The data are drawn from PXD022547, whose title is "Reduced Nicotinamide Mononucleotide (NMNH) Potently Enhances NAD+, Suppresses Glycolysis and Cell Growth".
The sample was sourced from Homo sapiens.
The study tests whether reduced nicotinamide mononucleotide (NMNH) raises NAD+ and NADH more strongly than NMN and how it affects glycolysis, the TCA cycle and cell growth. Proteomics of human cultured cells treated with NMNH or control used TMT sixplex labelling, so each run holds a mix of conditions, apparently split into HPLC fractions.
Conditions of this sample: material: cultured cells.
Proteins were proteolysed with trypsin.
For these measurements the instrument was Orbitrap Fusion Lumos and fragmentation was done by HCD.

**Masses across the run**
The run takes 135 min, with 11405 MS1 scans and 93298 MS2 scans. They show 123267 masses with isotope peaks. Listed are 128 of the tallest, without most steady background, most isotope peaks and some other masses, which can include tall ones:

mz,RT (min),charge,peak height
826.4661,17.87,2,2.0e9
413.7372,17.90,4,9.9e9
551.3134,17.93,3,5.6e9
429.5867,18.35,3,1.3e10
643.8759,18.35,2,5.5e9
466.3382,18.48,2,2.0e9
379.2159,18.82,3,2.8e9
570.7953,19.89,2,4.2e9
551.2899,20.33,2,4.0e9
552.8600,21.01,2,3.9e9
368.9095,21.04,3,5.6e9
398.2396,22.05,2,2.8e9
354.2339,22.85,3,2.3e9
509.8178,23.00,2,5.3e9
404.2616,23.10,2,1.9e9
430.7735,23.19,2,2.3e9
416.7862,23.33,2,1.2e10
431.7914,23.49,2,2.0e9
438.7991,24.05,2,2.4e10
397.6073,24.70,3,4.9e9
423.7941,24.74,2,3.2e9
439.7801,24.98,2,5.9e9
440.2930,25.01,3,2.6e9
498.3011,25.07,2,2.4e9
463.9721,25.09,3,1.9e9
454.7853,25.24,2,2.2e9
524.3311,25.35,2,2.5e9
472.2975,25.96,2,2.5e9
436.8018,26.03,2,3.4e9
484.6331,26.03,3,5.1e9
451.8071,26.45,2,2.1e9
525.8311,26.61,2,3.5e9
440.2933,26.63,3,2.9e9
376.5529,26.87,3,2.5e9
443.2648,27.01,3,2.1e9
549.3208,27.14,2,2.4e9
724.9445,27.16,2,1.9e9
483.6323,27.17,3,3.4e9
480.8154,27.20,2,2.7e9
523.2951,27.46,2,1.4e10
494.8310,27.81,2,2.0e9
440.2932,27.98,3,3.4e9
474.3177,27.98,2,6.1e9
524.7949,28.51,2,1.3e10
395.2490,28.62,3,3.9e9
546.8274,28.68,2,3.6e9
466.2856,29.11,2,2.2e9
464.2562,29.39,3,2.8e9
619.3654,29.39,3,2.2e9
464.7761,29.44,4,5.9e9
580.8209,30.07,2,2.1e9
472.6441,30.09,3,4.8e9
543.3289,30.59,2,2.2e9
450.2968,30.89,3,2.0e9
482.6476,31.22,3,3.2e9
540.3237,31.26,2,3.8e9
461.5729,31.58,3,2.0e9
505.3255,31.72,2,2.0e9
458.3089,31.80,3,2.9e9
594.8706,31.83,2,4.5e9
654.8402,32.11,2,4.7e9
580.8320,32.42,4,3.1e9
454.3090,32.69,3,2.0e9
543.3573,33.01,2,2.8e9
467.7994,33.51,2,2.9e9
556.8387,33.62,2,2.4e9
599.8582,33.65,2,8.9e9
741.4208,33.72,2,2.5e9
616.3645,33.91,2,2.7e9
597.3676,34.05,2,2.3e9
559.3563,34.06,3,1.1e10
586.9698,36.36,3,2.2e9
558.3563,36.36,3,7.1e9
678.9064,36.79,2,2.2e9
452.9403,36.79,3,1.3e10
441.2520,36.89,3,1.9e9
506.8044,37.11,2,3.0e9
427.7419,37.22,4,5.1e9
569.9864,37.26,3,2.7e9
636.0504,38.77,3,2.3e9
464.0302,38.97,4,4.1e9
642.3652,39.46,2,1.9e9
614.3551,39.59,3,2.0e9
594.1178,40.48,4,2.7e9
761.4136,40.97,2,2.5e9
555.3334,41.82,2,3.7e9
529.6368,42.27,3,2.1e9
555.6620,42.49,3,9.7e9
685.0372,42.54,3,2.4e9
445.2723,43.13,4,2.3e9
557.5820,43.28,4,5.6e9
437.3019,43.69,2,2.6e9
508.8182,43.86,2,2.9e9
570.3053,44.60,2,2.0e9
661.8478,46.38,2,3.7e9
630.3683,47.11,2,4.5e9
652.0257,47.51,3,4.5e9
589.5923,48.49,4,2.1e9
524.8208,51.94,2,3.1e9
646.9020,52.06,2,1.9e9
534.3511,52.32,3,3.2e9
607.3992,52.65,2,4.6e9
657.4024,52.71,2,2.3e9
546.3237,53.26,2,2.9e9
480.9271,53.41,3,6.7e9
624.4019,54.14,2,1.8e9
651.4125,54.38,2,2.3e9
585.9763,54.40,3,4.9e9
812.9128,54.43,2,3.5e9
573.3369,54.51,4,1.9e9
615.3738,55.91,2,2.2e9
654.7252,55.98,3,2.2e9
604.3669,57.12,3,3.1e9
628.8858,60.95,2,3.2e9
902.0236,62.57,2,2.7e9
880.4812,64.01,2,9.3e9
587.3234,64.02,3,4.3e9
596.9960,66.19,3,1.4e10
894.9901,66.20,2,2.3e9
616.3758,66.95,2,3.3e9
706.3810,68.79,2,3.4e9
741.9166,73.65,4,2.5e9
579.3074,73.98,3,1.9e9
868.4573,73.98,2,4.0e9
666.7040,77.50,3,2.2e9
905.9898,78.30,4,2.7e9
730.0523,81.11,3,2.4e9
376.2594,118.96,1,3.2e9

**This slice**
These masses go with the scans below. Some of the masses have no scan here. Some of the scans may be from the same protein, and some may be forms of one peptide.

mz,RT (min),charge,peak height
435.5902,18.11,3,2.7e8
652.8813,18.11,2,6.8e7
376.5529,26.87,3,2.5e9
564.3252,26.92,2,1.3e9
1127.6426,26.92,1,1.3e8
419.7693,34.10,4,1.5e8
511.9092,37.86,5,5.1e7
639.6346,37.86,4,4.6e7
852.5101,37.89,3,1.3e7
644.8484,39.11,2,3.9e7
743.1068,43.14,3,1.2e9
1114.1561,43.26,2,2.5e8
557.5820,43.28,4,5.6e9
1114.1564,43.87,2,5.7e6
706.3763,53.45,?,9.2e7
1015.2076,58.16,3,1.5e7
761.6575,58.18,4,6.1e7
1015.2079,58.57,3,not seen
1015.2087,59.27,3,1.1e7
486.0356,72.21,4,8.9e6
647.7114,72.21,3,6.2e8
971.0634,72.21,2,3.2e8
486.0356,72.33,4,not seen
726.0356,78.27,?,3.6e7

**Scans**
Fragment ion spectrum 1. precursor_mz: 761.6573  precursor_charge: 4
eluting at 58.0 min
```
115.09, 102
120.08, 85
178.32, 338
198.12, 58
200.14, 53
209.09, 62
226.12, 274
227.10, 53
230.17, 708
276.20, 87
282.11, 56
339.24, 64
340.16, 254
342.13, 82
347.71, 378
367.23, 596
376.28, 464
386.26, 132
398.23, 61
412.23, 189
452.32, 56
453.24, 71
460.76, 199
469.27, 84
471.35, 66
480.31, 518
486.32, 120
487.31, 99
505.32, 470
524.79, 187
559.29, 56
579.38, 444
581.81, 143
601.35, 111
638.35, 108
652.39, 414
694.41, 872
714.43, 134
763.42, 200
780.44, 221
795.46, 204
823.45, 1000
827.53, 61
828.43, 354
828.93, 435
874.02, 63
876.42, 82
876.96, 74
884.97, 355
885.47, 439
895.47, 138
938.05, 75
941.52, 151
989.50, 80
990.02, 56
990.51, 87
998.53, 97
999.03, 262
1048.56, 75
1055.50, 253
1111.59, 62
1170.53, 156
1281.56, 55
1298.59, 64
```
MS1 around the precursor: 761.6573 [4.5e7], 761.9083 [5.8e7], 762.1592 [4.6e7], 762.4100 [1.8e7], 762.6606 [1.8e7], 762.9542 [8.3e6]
Peak assignments: {"imm(F)": 120.08, "internal-PQ-CO": 198.12, "internal-EP-H2O": 209.09, "internal-PQ": 226.12, "internal-EP": 227.10, "cleaved tag": 230.17, "a1": 339.24, "internal-PQN": 340.16, "internal-DEP": 342.13, "b4²⁺": 347.71, "b1": 367.23, "y1": 376.28, "b5²⁺": 412.23, "a2": 452.32, "internal-PQNL": 453.24, "b6²⁺": 460.76, "internal-IK[TMT6plex]": 471.35, "b2": 480.31, "internal-K[TMT6plex]Q": 486.32, "y2-H2O": 487.31, "y2": 505.32, "b7²⁺": 524.79, "b3": 579.38, "b8²⁺": 581.81, "internal-K[TMT6plex]QN[Deamidated]": 601.35, "b9²⁺": 638.35, "y3": 652.39, "b4": 694.41, "internal-IK[TMT6plex]QN[Deamidated]": 714.43, "y4-NH3": 763.42, "y4": 780.44, "a5": 795.46, "b5": 823.45, "y9²⁺": 828.43, "y9²⁺ M+1": 828.93, "y10²⁺": 884.97, "y10²⁺ M+1": 885.47, "y5": 895.47, "y12-NH3²⁺": 990.02, "y12²⁺": 998.53, "b7": 1048.56, "y6": 1055.50, "y7": 1170.53, "y8-NH3": 1281.56, "y8": 1298.59}
Proposed peptide: [TMT6plex]-HLVDEPQNLIK[TMT6plex]QN[Deamidated]C[Carbamidomethyl]DQFEK[TMT6plex]
Reliability: 98%
Not ruled out: none close

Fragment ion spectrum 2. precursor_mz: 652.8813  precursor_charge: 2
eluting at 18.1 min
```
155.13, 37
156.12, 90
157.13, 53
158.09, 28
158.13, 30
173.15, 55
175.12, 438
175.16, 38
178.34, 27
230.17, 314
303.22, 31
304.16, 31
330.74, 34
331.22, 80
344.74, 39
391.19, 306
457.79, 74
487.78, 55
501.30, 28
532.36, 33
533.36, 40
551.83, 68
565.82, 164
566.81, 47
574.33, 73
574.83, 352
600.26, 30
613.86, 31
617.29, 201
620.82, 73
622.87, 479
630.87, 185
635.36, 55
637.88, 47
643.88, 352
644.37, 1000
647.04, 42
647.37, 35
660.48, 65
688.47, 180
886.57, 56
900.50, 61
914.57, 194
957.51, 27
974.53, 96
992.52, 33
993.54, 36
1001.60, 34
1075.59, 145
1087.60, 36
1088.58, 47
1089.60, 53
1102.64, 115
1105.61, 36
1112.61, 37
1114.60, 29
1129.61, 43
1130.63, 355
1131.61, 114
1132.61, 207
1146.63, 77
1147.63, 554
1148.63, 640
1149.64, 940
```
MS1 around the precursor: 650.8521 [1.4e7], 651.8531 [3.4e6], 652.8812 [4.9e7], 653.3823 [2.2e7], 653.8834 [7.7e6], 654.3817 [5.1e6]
Peak assignments: {"y1-NH3": 158.09, "y1": 175.12, "cleaved tag": 230.17, "a1": 303.22, "y2": 304.16, "b1": 331.22, "y3": 391.19, "b4²⁺": 457.79, "y6²⁺": 487.78, "b5²⁺": 501.30, "b6²⁺": 565.82, "y5-NH3": 600.26, "y5": 617.29, "precursor-H2O²⁺": 643.88, "precursor-NH3²⁺": 644.37, "a2": 660.48, "b2": 688.47, "a4": 886.57, "b4": 914.57, "y6-NH3": 957.51, "y6": 974.53, "b5": 1001.60}
Proposed peptide: [TMT6plex]-TK[TMT6plex]PESER
Reliability: 90%
Not ruled out: none close

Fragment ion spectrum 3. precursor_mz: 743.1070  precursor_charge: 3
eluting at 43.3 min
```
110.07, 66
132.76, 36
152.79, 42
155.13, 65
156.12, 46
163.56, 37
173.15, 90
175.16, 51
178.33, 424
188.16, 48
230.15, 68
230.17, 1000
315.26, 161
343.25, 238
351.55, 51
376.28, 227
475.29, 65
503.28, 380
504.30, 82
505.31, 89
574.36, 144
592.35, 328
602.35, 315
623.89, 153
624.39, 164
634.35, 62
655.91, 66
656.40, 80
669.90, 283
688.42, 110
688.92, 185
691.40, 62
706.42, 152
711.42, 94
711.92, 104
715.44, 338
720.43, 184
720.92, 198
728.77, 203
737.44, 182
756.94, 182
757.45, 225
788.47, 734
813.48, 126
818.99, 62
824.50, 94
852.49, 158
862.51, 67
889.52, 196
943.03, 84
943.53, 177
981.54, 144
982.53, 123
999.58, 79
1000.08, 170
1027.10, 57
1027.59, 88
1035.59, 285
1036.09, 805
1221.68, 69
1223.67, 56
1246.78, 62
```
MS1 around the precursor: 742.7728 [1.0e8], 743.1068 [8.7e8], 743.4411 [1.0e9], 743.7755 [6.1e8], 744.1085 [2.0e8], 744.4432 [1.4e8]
Peak assignments: {"imm(H)": 110.07, "cleaved tag": 230.17, "a1": 315.26, "b1": 343.25, "y1": 376.28, "a2": 475.29, "b2": 503.28, "y2": 505.31, "a3": 574.36, "y3": 592.35, "b3": 602.35, "y7²⁺": 623.89, "y7²⁺ M+1": 624.39, "b7²⁺": 669.90, "b8-H2O²⁺": 711.42, "b8-H2O²⁺ M+1": 711.92, "b4": 715.44, "b8²⁺": 720.43, "b8²⁺ M+1": 720.92, "precursor-NH3³⁺": 737.44, "y9²⁺": 756.94, "y9²⁺ M+1": 757.45, "y5": 788.47, "y10²⁺": 813.48, "a5": 824.50, "b5": 852.49, "y6": 889.52, "y12²⁺": 943.03, "y12²⁺ M+1": 943.53, "b6": 981.54, "y7": 1246.78}
Proposed peptide: [TMT6plex]-LC[Carbamidomethyl]VLHEK[TMT6plex]TPVSEK[TMT6plex]
Reliability: 99%
Not ruled out: none close

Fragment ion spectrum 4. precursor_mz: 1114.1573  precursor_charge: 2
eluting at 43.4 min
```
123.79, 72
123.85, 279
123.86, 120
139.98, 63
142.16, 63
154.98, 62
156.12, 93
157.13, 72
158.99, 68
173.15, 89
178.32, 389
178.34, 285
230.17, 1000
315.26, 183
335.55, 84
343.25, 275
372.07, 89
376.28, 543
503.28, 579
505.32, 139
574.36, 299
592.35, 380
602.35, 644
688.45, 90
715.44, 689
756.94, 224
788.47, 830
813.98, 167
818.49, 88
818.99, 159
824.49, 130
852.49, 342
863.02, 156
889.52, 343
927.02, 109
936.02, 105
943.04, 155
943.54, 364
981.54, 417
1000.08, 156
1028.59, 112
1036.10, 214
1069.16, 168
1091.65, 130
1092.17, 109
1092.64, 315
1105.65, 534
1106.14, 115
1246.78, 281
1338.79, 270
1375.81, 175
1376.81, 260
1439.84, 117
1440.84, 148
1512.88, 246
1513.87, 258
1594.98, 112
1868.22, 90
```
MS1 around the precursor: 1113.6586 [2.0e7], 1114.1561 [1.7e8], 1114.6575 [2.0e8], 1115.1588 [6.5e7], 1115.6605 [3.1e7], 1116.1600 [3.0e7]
Same neutral mass as scan 3, at another charge and at about the same time. The peaks in common include that scan's y1, y2, y3, y5, y6, y7, y9²⁺ and y12²⁺.
Peak assignments: {"cleaved tag": 230.17, "a1": 315.26, "b1": 343.25, "y1": 376.28, "b2": 503.28, "y2": 505.32, "a3": 574.36, "y3": 592.35, "b3": 602.35, "b4": 715.44, "y9²⁺": 756.94, "y5": 788.47, "b10²⁺": 818.49, "b10²⁺ M+1": 818.99, "b5": 852.49, "y11²⁺": 863.02, "y6": 889.52, "y12²⁺": 943.04, "b6": 981.54, "precursor-NH3²⁺": 1105.65, "y7": 1246.78, "b7": 1338.79, "y8": 1375.81, "y8 M+1": 1376.81, "b8": 1439.84, "b8 M+1": 1440.84, "y9": 1512.88, "y9 M+1": 1513.87}
Proposed peptide: [TMT6plex]-LC[Carbamidomethyl]VLHEK[TMT6plex]TPVSEK[TMT6plex]
Reliability: 99%
Not ruled out: none close

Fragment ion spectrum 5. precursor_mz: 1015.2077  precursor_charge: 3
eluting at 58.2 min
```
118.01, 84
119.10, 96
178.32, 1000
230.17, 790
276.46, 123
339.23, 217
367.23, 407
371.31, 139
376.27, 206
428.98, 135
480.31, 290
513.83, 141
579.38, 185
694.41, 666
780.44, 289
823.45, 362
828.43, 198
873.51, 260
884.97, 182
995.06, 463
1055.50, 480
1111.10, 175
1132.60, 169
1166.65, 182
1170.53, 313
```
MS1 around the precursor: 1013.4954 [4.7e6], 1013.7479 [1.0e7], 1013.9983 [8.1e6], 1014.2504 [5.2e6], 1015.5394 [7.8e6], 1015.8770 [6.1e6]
Same neutral mass as scan 1, in a different charge state and at about the same time. Recurring here: scan 1's b4, b5, y1, y4, y6, y7, y9²⁺ and y10²⁺.
Peak assignments: {"cleaved tag": 230.17, "a1": 339.23, "b1": 367.23, "y1": 376.27, "b2": 480.31, "b3": 579.38, "b4": 694.41, "y4": 780.44, "b5": 823.45, "y9²⁺": 828.43, "b11²⁺": 873.51, "y10²⁺": 884.97, "b13²⁺": 995.06, "y6": 1055.50, "b15²⁺": 1132.60, "y7": 1170.53}
Proposed peptide: [TMT6plex]-HLVDEPQNLIK[TMT6plex]QN[Deamidated]C[Carbamidomethyl]DQFEK[TMT6plex]
Reliability: 99%
Not ruled out: none close

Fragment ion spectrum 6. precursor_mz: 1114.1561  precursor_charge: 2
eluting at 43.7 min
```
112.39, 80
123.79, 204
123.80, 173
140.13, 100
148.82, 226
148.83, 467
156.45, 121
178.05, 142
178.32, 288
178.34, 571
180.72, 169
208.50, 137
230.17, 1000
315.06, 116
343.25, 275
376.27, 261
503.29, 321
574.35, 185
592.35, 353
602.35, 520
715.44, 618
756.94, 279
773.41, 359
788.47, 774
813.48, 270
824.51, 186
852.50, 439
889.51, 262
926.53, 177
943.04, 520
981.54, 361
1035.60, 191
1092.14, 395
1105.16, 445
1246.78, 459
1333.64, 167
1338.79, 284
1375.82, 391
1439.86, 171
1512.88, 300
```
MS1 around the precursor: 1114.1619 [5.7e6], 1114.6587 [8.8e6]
The same neutral mass as scan 3, at another charge and at about the same time. The peaks in common include that scan's y1, y3, y5, y6, y7, y9²⁺, y10²⁺ and y12²⁺.
Peak assignments: {"cleaved tag": 230.17, "b1": 343.25, "y1": 376.27, "b2": 503.29, "a3": 574.35, "y3": 592.35, "b3": 602.35, "b4": 715.44, "y9²⁺": 756.94, "y5": 788.47, "y10²⁺": 813.48, "a5": 824.51, "b5": 852.50, "y6": 889.51, "b12²⁺": 926.53, "y12²⁺": 943.04, "b6": 981.54, "precursor-H2O²⁺": 1105.16, "y7": 1246.78, "b7": 1338.79, "y8": 1375.82, "b8": 1439.86, "y9": 1512.88}
Proposed peptide: [TMT6plex]-LC[Carbamidomethyl]VLHEK[TMT6plex]TPVSEK[TMT6plex]
Reliability: 99%
Not ruled out: none close

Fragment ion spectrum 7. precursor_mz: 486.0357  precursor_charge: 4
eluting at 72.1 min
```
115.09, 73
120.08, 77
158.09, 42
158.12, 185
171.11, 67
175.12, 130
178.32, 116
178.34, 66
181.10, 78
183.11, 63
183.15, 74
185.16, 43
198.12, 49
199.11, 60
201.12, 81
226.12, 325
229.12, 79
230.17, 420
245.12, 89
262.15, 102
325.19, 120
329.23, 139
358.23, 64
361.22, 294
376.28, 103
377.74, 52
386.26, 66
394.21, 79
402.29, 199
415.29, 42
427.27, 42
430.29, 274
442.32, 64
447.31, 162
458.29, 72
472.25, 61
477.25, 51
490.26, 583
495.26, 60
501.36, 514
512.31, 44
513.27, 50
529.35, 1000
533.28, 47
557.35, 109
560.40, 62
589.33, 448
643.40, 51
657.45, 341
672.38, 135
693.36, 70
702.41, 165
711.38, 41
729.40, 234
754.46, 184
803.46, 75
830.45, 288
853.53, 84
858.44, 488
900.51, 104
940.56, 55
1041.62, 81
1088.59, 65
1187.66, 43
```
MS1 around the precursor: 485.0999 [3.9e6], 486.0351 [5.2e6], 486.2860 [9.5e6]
Peak assignments: {"y1-NH3": 158.09, "internal-TP-CO": 171.11, "y1": 175.12, "internal-TP-H2O": 181.10, "internal-PQ-CO": 198.12, "internal-TP": 199.11, "internal-VE-CO": 201.12, "internal-PQ": 226.12, "internal-VE": 229.12, "cleaved tag": 230.17, "y2-NH3": 245.12, "y2": 262.15, "internal-VPQ": 325.19, "y3": 361.22, "b4²⁺": 377.74, "a1": 402.29, "b5²⁺": 427.27, "b1": 430.29, "y4-H2O": 472.25, "y4": 490.26, "a2": 501.36, "b7-H2O²⁺": 512.31, "internal-PQVST": 513.27, "b2": 529.35, "y5": 589.33, "y6": 702.41, "b4": 754.46, "y7": 803.46, "b5": 853.53, "y8": 900.51, "b6": 940.56, "b7": 1041.62, "y10": 1088.59, "y11": 1187.66}
Proposed peptide: [TMT6plex]-K[Lactyl]VPQVSTPTLVEVSR
Reliability: 75%
Not ruled out: none close

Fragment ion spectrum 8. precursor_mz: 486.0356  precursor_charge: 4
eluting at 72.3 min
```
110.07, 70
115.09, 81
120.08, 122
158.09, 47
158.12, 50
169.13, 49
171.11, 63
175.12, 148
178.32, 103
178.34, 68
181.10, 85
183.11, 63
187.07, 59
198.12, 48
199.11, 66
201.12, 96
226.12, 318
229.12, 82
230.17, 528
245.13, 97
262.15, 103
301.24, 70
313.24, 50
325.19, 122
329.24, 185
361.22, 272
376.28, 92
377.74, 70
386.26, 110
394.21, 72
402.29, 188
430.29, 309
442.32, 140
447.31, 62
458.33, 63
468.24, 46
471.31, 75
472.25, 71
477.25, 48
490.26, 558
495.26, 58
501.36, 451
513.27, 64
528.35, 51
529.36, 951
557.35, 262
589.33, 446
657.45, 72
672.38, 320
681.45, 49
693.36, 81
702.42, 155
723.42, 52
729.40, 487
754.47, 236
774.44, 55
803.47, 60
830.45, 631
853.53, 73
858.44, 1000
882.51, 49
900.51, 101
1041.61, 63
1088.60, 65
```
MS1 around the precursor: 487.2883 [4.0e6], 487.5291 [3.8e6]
Peak assignments: {"y1-NH3": 158.09, "internal-TP-CO": 171.11, "y1": 175.12, "internal-TP-H2O": 181.10, "internal-PQ-CO": 198.12, "internal-TP": 199.11, "internal-VE-CO": 201.12, "internal-PQ": 226.12, "internal-VE": 229.12, "cleaved tag": 230.17, "y2-NH3": 245.13, "y2": 262.15, "internal-VPQ": 325.19, "y3": 361.22, "b4²⁺": 377.74, "a1": 402.29, "b1": 430.29, "y4-H2O": 472.25, "y4": 490.26, "a2": 501.36, "internal-PQVST": 513.27, "b2": 529.36, "y5": 589.33, "y6": 702.42, "b4": 754.47, "y7": 803.47, "b5": 853.53, "y8-H2O": 882.51, "y8": 900.51, "b7": 1041.61, "y10": 1088.60}
Proposed peptide: [TMT6plex]-K[Lactyl]VPQVSTPTLVEVSR
Reliability: 75%
Not ruled out: none close

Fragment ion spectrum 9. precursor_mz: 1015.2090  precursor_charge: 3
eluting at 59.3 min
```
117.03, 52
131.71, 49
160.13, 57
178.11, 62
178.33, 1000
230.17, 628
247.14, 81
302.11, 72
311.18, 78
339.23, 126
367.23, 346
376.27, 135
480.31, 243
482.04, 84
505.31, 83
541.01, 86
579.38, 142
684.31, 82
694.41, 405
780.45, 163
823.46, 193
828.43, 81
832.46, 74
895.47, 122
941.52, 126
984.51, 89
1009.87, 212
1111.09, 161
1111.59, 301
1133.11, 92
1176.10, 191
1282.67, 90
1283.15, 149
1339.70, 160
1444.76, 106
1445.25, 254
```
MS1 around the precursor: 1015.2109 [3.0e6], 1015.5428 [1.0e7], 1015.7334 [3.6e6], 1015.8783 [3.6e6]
Same precursor as scan 5. The peaks in common include scan 5's b1, b2, b3, b4, b5, y1, y4 and y9²⁺.
Peak assignments: {"cleaved tag": 230.17, "a1": 339.23, "b1": 367.23, "y1": 376.27, "b2": 480.31, "y2": 505.31, "b3": 579.38, "b4": 694.41, "y4": 780.45, "b5": 823.46, "y9²⁺": 828.43, "y5": 895.47, "y11²⁺": 941.52, "y14²⁺": 1111.09, "y14²⁺ M+1": 1111.59, "y17²⁺": 1282.67}
Proposed peptide: [TMT6plex]-HLVDEPQNLIK[TMT6plex]QN[Deamidated]C[Carbamidomethyl]DQFEK[TMT6plex]
Reliability: 60%
Not ruled out: [TMT6plex]-HLVDEPQNLIK[TMT6plex]Q[Deamidated]NC[Carbamidomethyl]DQFEK[TMT6plex], probability 25%; [TMT6plex]-HLVDEPQN[Deamidated]LIK[TMT6plex]QNC[Carbamidomethyl]DQFEK[TMT6plex], probability 10%
The doubt is over which residue is modified.

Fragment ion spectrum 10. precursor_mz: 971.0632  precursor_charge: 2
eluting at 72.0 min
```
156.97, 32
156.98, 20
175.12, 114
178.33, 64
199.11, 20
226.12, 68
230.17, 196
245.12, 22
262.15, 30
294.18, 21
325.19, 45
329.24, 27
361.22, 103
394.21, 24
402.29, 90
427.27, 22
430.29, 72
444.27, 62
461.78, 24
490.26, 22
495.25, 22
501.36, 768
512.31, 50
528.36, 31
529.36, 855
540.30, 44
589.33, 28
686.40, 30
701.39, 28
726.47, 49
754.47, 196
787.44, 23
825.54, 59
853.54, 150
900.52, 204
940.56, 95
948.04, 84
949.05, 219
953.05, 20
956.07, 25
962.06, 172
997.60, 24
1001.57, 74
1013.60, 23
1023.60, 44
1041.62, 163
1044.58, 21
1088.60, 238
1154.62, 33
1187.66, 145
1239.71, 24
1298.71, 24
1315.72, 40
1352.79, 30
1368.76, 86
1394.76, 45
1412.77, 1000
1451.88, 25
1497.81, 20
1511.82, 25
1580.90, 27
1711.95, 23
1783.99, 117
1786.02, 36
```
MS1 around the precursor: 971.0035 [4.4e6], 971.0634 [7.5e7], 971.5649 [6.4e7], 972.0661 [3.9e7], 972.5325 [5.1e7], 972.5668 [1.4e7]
Peak assignments: {"y1": 175.12, "internal-TP": 199.11, "internal-PQ": 226.12, "cleaved tag": 230.17, "y2-NH3": 245.12, "y2": 262.15, "internal-VPQ": 325.19, "y3": 361.22, "a1": 402.29, "b1": 430.29, "y4": 490.26, "a2": 501.36, "b7-H2O²⁺": 512.31, "b2": 529.36, "internal-PTLVE": 540.30, "y5": 589.33, "b4": 754.47, "a5": 825.54, "b5": 853.54, "y8": 900.52, "b6": 940.56, "precursor-H2O²⁺": 962.06, "y9": 1001.57, "b7-H2O": 1023.60, "b7": 1041.62, "y10": 1088.60, "y11": 1187.66, "b9": 1239.71, "y12-NH3": 1298.71, "y12": 1315.72, "b10": 1352.79, "y13-H2O": 1394.76, "y13": 1412.77, "b11": 1451.88, "b12": 1580.90}
Proposed peptide: [TMT6plex]-K[Lactyl]VPQVSTPTLVEVSR
Reliability: 75%
Not ruled out: none close

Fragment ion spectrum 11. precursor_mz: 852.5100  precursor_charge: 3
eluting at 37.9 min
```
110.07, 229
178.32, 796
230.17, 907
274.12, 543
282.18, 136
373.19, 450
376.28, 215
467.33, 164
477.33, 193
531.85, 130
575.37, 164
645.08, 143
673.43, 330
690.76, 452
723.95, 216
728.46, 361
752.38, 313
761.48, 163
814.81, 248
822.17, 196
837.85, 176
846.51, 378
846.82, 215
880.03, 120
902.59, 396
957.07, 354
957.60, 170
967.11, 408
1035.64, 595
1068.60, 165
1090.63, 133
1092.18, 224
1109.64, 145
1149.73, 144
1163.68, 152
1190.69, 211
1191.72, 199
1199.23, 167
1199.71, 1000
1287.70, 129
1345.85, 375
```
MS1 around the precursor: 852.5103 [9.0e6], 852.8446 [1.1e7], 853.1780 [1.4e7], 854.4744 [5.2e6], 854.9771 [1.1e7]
Peak assignments: {"imm(H)": 110.07, "cleaved tag": 230.17, "b2": 274.12, "b3": 373.19, "y1": 376.28, "y4²⁺": 467.33, "y2": 477.33, "y5²⁺": 531.85, "y6²⁺": 575.37, "y8²⁺": 673.43, "y9²⁺": 723.95, "y13³⁺": 728.46, "b6": 752.38, "y14³⁺": 761.48, "precursor-H2O³⁺": 846.51, "y10²⁺": 902.59, "y11²⁺": 967.11, "y12²⁺": 1035.64, "b15²⁺": 1090.63, "y13²⁺": 1092.18, "b7": 1109.64, "y6": 1149.73, "y8": 1345.85}
Proposed peptide: LC[Carbamidomethyl]VLHEK[TMT6plex]TPVSEK[TMT6plex]VTK[TMT6plex]
Reliability: 99%
Not ruled out: none close

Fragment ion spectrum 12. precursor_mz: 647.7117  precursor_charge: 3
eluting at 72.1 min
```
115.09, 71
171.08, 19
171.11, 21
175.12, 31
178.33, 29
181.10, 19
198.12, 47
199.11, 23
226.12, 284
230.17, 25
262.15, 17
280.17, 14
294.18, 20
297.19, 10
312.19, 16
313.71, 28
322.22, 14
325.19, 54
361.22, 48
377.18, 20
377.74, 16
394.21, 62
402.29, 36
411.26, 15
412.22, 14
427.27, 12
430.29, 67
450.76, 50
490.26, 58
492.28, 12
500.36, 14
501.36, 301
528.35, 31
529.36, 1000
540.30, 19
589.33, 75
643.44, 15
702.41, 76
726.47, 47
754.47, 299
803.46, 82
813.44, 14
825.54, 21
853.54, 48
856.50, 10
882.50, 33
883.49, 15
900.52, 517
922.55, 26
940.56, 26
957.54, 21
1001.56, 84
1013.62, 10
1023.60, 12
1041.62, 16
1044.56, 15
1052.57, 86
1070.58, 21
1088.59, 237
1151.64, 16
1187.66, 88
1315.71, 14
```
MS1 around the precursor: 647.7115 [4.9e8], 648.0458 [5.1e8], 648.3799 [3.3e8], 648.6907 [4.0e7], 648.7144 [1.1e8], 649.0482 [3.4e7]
Peak assignments: {"internal-TP-CO": 171.11, "y1": 175.12, "internal-TP-H2O": 181.10, "internal-PQ-CO": 198.12, "internal-TP": 199.11, "internal-PQ": 226.12, "cleaved tag": 230.17, "y2": 262.15, "internal-PTL-H2O": 294.18, "internal-PTL": 312.19, "b3²⁺": 313.71, "internal-VPQ": 325.19, "y3": 361.22, "b4²⁺": 377.74, "a1": 402.29, "internal-PTLV": 411.26, "internal-PQVS": 412.22, "b5²⁺": 427.27, "b1": 430.29, "y8²⁺": 450.76, "y4": 490.26, "y9-H2O²⁺": 492.28, "a2": 501.36, "b2": 529.36, "internal-PTLVE": 540.30, "y5": 589.33, "y6": 702.41, "a4": 726.47, "b4": 754.47, "y7": 803.46, "a5": 825.54, "b5": 853.54, "y8-H2O": 882.50, "y8-NH3": 883.49, "y8": 900.52, "b6-H2O": 922.55, "b6": 940.56, "y9": 1001.56, "a7": 1013.62, "b7-H2O": 1023.60, "b7": 1041.62, "y10-H2O": 1070.58, "y10": 1088.59, "y11": 1187.66, "y12": 1315.71}
Proposed peptide: [TMT6plex]-K[Lactyl]VPQVSTPTLVEVSR
Reliability: 75%
Not ruled out: none close

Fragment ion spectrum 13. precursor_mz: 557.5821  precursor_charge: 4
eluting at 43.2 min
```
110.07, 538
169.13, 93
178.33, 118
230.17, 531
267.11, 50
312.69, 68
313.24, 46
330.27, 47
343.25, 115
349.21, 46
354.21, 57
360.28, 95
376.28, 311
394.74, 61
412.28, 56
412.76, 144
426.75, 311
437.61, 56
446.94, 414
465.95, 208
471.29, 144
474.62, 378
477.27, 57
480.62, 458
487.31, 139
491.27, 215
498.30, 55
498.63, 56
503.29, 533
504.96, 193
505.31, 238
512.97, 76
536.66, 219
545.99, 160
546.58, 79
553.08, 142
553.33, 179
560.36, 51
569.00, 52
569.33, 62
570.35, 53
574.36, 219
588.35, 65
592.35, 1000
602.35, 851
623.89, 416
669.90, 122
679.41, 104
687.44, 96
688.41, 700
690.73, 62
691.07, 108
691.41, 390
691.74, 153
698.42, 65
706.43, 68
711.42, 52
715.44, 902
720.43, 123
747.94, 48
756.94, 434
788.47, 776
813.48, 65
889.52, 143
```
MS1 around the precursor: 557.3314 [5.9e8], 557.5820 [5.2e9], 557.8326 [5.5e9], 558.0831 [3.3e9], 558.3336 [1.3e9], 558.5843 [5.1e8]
Same neutral mass as scan 3, in a different charge state and at about the same time. Shared peaks include that scan's b8²⁺, y1, y3, y5, y6, y7²⁺, y9²⁺ and y10²⁺.
Peak assignments: {"imm(H)": 110.07, "cleaved tag": 230.17, "internal-HE": 267.11, "b1": 343.25, "y1": 376.28, "y5²⁺": 394.74, "b5²⁺": 426.75, "b7³⁺": 446.94, "b8³⁺": 480.62, "y2-H2O": 487.31, "b6²⁺": 491.27, "b2": 503.29, "y9³⁺": 504.96, "b9³⁺": 512.97, "b10³⁺": 545.99, "precursor-H2O⁴⁺": 553.08, "precursor-NH3⁴⁺": 553.33, "internal-EK[TMT6plex]T-H2O": 570.35, "a3": 574.36, "internal-EK[TMT6plex]T": 588.35, "y3": 592.35, "b3": 602.35, "y7²⁺": 623.89, "b7²⁺": 669.90, "y8-H2O²⁺": 679.41, "a4": 687.44, "y8²⁺": 688.41, "b8-H2O²⁺": 711.42, "b4": 715.44, "b8²⁺": 720.43, "y9-H2O²⁺": 747.94, "y9²⁺": 756.94, "y5": 788.47, "y10²⁺": 813.48, "y6": 889.52}
Proposed peptide: [TMT6plex]-LC[Carbamidomethyl]VLHEK[TMT6plex]TPVSEK[TMT6plex]
Reliability: 99%
Not ruled out: none close

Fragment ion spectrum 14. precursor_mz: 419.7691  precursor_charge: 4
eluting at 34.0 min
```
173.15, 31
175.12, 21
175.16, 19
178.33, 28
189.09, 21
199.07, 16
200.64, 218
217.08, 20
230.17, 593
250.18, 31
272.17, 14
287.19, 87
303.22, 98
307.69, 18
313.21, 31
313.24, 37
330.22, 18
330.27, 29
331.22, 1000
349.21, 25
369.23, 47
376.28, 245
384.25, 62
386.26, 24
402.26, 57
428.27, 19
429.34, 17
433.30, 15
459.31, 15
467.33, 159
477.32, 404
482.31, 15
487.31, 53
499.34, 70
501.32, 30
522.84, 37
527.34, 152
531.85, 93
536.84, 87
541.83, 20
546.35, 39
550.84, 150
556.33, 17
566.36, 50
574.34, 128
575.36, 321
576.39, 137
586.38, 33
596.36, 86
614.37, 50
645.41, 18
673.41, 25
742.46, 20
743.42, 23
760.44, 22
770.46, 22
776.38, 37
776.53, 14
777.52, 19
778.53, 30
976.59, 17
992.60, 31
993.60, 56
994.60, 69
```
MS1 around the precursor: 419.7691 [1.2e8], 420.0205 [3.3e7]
Relative to scan 11, the neutral mass is about 879.46 Da lighter. The peaks in common include that scan's y1, y2, y4²⁺, y5²⁺ and y6²⁺.
Peak assignments: {"internal-SE-CO": 189.09, "internal-SE-H2O": 199.07, "internal-SE": 217.08, "cleaved tag": 230.17, "a1": 303.22, "b1": 331.22, "y1": 376.28, "b2": 428.27, "y2-H2O": 459.31, "y4²⁺": 467.33, "y2": 477.32, "internal-EK[TMT6plex]": 487.31, "a3": 499.34, "y5-H2O²⁺": 522.84, "b3": 527.34, "y5²⁺": 531.85, "b6-H2O²⁺": 541.83, "b6²⁺": 550.84, "internal-SEK[TMT6plex]-H2O": 556.33, "y6-H2O²⁺": 566.36, "internal-SEK[TMT6plex]": 574.34, "y6²⁺": 575.36, "a4": 586.38, "b4-H2O": 596.36, "b4": 614.37, "internal-VSEK[TMT6plex]": 673.41, "b5": 743.42, "internal-PVSEK[TMT6plex]": 770.46}
Proposed peptide: [TMT6plex]-TPVSEK[TMT6plex]VTK[TMT6plex]
Reliability: 99%
Not ruled out: none close
Probable second peptide in the scan: [TMT6plex]-TAVC[Carbamidomethyl]DIPPR [z=3] - y1 175.12, y2 272.17, y3 369.23, b2 402.26, y4 482.31, b3 501.32, b5 776.38

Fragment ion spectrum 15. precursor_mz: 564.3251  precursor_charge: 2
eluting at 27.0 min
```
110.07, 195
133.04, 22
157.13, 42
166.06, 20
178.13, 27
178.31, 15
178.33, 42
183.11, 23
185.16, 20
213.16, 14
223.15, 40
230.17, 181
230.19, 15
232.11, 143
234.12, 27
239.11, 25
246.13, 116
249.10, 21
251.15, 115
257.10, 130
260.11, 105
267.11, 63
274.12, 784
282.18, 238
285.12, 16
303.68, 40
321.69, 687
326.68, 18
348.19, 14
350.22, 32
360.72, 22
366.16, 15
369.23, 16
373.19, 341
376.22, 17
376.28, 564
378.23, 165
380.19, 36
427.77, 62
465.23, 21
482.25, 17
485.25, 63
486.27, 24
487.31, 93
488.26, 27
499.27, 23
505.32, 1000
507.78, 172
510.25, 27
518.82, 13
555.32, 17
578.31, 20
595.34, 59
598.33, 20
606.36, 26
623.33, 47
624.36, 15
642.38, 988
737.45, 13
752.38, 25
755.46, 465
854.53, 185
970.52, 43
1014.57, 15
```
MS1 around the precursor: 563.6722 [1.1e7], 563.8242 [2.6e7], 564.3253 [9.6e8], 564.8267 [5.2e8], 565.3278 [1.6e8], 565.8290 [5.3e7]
Relative to scan 11, the neutral mass is about 1427.87 Da lighter. Recurring here: that scan's b2, b3, b6 and y1. Moved by the same mass, divided by the ion's charge: that scan's y13²⁺ to 378.23 (y4²⁺ here).
Peak assignments: {"imm(H)": 110.07, "imm(C(cam))": 133.04, "internal-VL-CO": 185.16, "internal-VL": 213.16, "internal-LH-CO": 223.15, "cleaved tag": 230.17, "internal-C[Carbamidomethyl]V-CO": 232.11, "internal-HE-CO": 239.11, "a2": 246.13, "internal-HE-H2O": 249.10, "internal-LH": 251.15, "internal-C[Carbamidomethyl]V": 260.11, "internal-HE": 267.11, "b2": 274.12, "internal-VLH": 350.22, "y4-H2O²⁺": 369.23, "b3": 373.19, "y1": 376.28, "y4²⁺": 378.23, "internal-LHE": 380.19, "y5²⁺": 427.77, "b4": 486.27, "y2-H2O": 487.31, "y6-NH3²⁺": 499.27, "y2": 505.32, "y6²⁺": 507.78, "internal-C[Carbamidomethyl]VLH": 510.25, "precursor-H2O²⁺": 555.32, "a5": 595.34, "b5": 623.33, "y3-H2O": 624.36, "y3": 642.38, "y4-H2O": 737.45, "b6": 752.38, "y4": 755.46, "y5": 854.53, "y6": 1014.57}
Proposed peptide: LC[Carbamidomethyl]VLHEK[TMT6plex]
Reliability: 99%
Not ruled out: none close

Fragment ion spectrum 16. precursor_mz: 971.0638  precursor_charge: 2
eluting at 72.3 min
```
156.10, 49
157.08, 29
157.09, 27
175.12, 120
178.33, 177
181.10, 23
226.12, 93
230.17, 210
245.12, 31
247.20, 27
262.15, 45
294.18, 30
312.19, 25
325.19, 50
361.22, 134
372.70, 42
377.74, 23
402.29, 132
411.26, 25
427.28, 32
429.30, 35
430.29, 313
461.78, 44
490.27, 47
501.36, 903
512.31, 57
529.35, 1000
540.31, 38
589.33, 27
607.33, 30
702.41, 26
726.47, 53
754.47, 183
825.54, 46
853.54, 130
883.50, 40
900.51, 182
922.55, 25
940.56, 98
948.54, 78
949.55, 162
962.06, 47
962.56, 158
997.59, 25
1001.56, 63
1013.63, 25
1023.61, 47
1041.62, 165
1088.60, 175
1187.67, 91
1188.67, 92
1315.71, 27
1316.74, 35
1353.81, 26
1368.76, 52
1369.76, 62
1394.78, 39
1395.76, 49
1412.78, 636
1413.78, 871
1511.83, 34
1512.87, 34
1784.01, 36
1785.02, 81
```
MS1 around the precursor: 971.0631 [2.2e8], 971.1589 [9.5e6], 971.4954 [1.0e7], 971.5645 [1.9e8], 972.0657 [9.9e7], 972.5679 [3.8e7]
Peak assignments: {"y1": 175.12, "internal-PQ": 226.12, "cleaved tag": 230.17, "y2-NH3": 245.12, "y2": 262.15, "internal-PTL-H2O": 294.18, "internal-PTL": 312.19, "internal-VPQ": 325.19, "y3": 361.22, "a1": 402.29, "internal-PTLV": 411.26, "b1": 430.29, "y4": 490.27, "a2": 501.36, "b7-H2O²⁺": 512.31, "b2": 529.35, "internal-PTLVE": 540.31, "y5": 589.33, "y6": 702.41, "a4": 726.47, "b4": 754.47, "a5": 825.54, "b5": 853.54, "y8-NH3": 883.50, "y8": 900.51, "b6-H2O": 922.55, "b6": 940.56, "precursor-H2O²⁺": 962.06, "precursor-NH3²⁺": 962.56, "y9": 1001.56, "a7": 1013.63, "b7-H2O": 1023.61, "b7": 1041.62, "y10": 1088.60, "y11": 1187.67, "y11 M+1": 1188.67, "y12": 1315.71, "y13-H2O": 1394.78, "y13-NH3": 1395.76, "y13": 1412.78, "y13 M+1": 1413.78, "y14": 1511.83}
Proposed peptide: [TMT6plex]-K[Lactyl]VPQVSTPTLVEVSR
Reliability: 75%
Not ruled out: none close

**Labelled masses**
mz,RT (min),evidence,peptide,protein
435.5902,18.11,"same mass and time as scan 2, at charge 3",[TMT6plex]-TK[TMT6plex]PESER,"ALB of Bos taurus, a contaminant"
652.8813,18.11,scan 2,[TMT6plex]-TK[TMT6plex]PESER,"ALB of Bos taurus, a contaminant"
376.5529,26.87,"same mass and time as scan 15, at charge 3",LC[Carbamidomethyl]VLHEK[TMT6plex],"ALB of Bos taurus, a contaminant"
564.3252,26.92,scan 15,LC[Carbamidomethyl]VLHEK[TMT6plex],"ALB of Bos taurus, a contaminant"
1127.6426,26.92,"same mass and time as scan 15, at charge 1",LC[Carbamidomethyl]VLHEK[TMT6plex],"ALB of Bos taurus, a contaminant"
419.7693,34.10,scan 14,[TMT6plex]-TPVSEK[TMT6plex]VTK[TMT6plex],"ALB of Bos taurus, a contaminant"
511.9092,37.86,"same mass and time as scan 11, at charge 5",LC[Carbamidomethyl]VLHEK[TMT6plex]TPVSEK[TMT6plex]VTK[TMT6plex],"ALB of Bos taurus, a contaminant"
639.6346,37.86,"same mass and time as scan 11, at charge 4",LC[Carbamidomethyl]VLHEK[TMT6plex]TPVSEK[TMT6plex]VTK[TMT6plex],"ALB of Bos taurus, a contaminant"
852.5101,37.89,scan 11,LC[Carbamidomethyl]VLHEK[TMT6plex]TPVSEK[TMT6plex]VTK[TMT6plex],"ALB of Bos taurus, a contaminant"
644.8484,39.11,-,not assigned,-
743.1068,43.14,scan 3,[TMT6plex]-LC[Carbamidomethyl]VLHEK[TMT6plex]TPVSEK[TMT6plex],"ALB of Bos taurus, a contaminant"
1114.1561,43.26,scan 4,[TMT6plex]-LC[Carbamidomethyl]VLHEK[TMT6plex]TPVSEK[TMT6plex],"ALB of Bos taurus, a contaminant"
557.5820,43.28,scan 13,[TMT6plex]-LC[Carbamidomethyl]VLHEK[TMT6plex]TPVSEK[TMT6plex],"ALB of Bos taurus, a contaminant"
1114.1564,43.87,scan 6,[TMT6plex]-LC[Carbamidomethyl]VLHEK[TMT6plex]TPVSEK[TMT6plex],"ALB of Bos taurus, a contaminant"
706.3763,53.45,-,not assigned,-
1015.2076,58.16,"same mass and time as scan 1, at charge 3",[TMT6plex]-HLVDEPQNLIK[TMT6plex]QN[Deamidated]C[Carbamidomethyl]DQFEK[TMT6plex],"ALB of Bos taurus, a contaminant"
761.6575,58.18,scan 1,[TMT6plex]-HLVDEPQNLIK[TMT6plex]QN[Deamidated]C[Carbamidomethyl]DQFEK[TMT6plex],"ALB of Bos taurus, a contaminant"
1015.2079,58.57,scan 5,[TMT6plex]-HLVDEPQNLIK[TMT6plex]QN[Deamidated]C[Carbamidomethyl]DQFEK[TMT6plex],"ALB of Bos taurus, a contaminant"
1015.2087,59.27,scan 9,[TMT6plex]-HLVDEPQNLIK[TMT6plex]QN[Deamidated]C[Carbamidomethyl]DQFEK[TMT6plex] (site uncertain),"ALB of Bos taurus, a contaminant"
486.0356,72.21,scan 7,[TMT6plex]-K[Lactyl]VPQVSTPTLVEVSR (uncertain),"ALB of Bos taurus, a contaminant, if the peptide is right"
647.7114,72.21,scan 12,[TMT6plex]-K[Lactyl]VPQVSTPTLVEVSR (uncertain),"ALB of Bos taurus, a contaminant, if the peptide is right"
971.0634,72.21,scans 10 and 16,[TMT6plex]-K[Lactyl]VPQVSTPTLVEVSR (uncertain),"ALB of Bos taurus, a contaminant, if the peptide is right"
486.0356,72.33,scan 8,[TMT6plex]-K[Lactyl]VPQVSTPTLVEVSR (uncertain),"ALB of Bos taurus, a contaminant, if the peptide is right"
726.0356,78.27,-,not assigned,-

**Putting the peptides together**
- Scans 1, 2, 3, 4, 5, 6, 9, 11, 13, 14 and 15: 6 peptides of Albumin (ALB, P02769, Bos taurus), a common contaminant. These scans cover residues 402-420, 462-468 and 483-498 of its 607 residues. Scans 7, 8, 10, 12 and 16 may belong here too.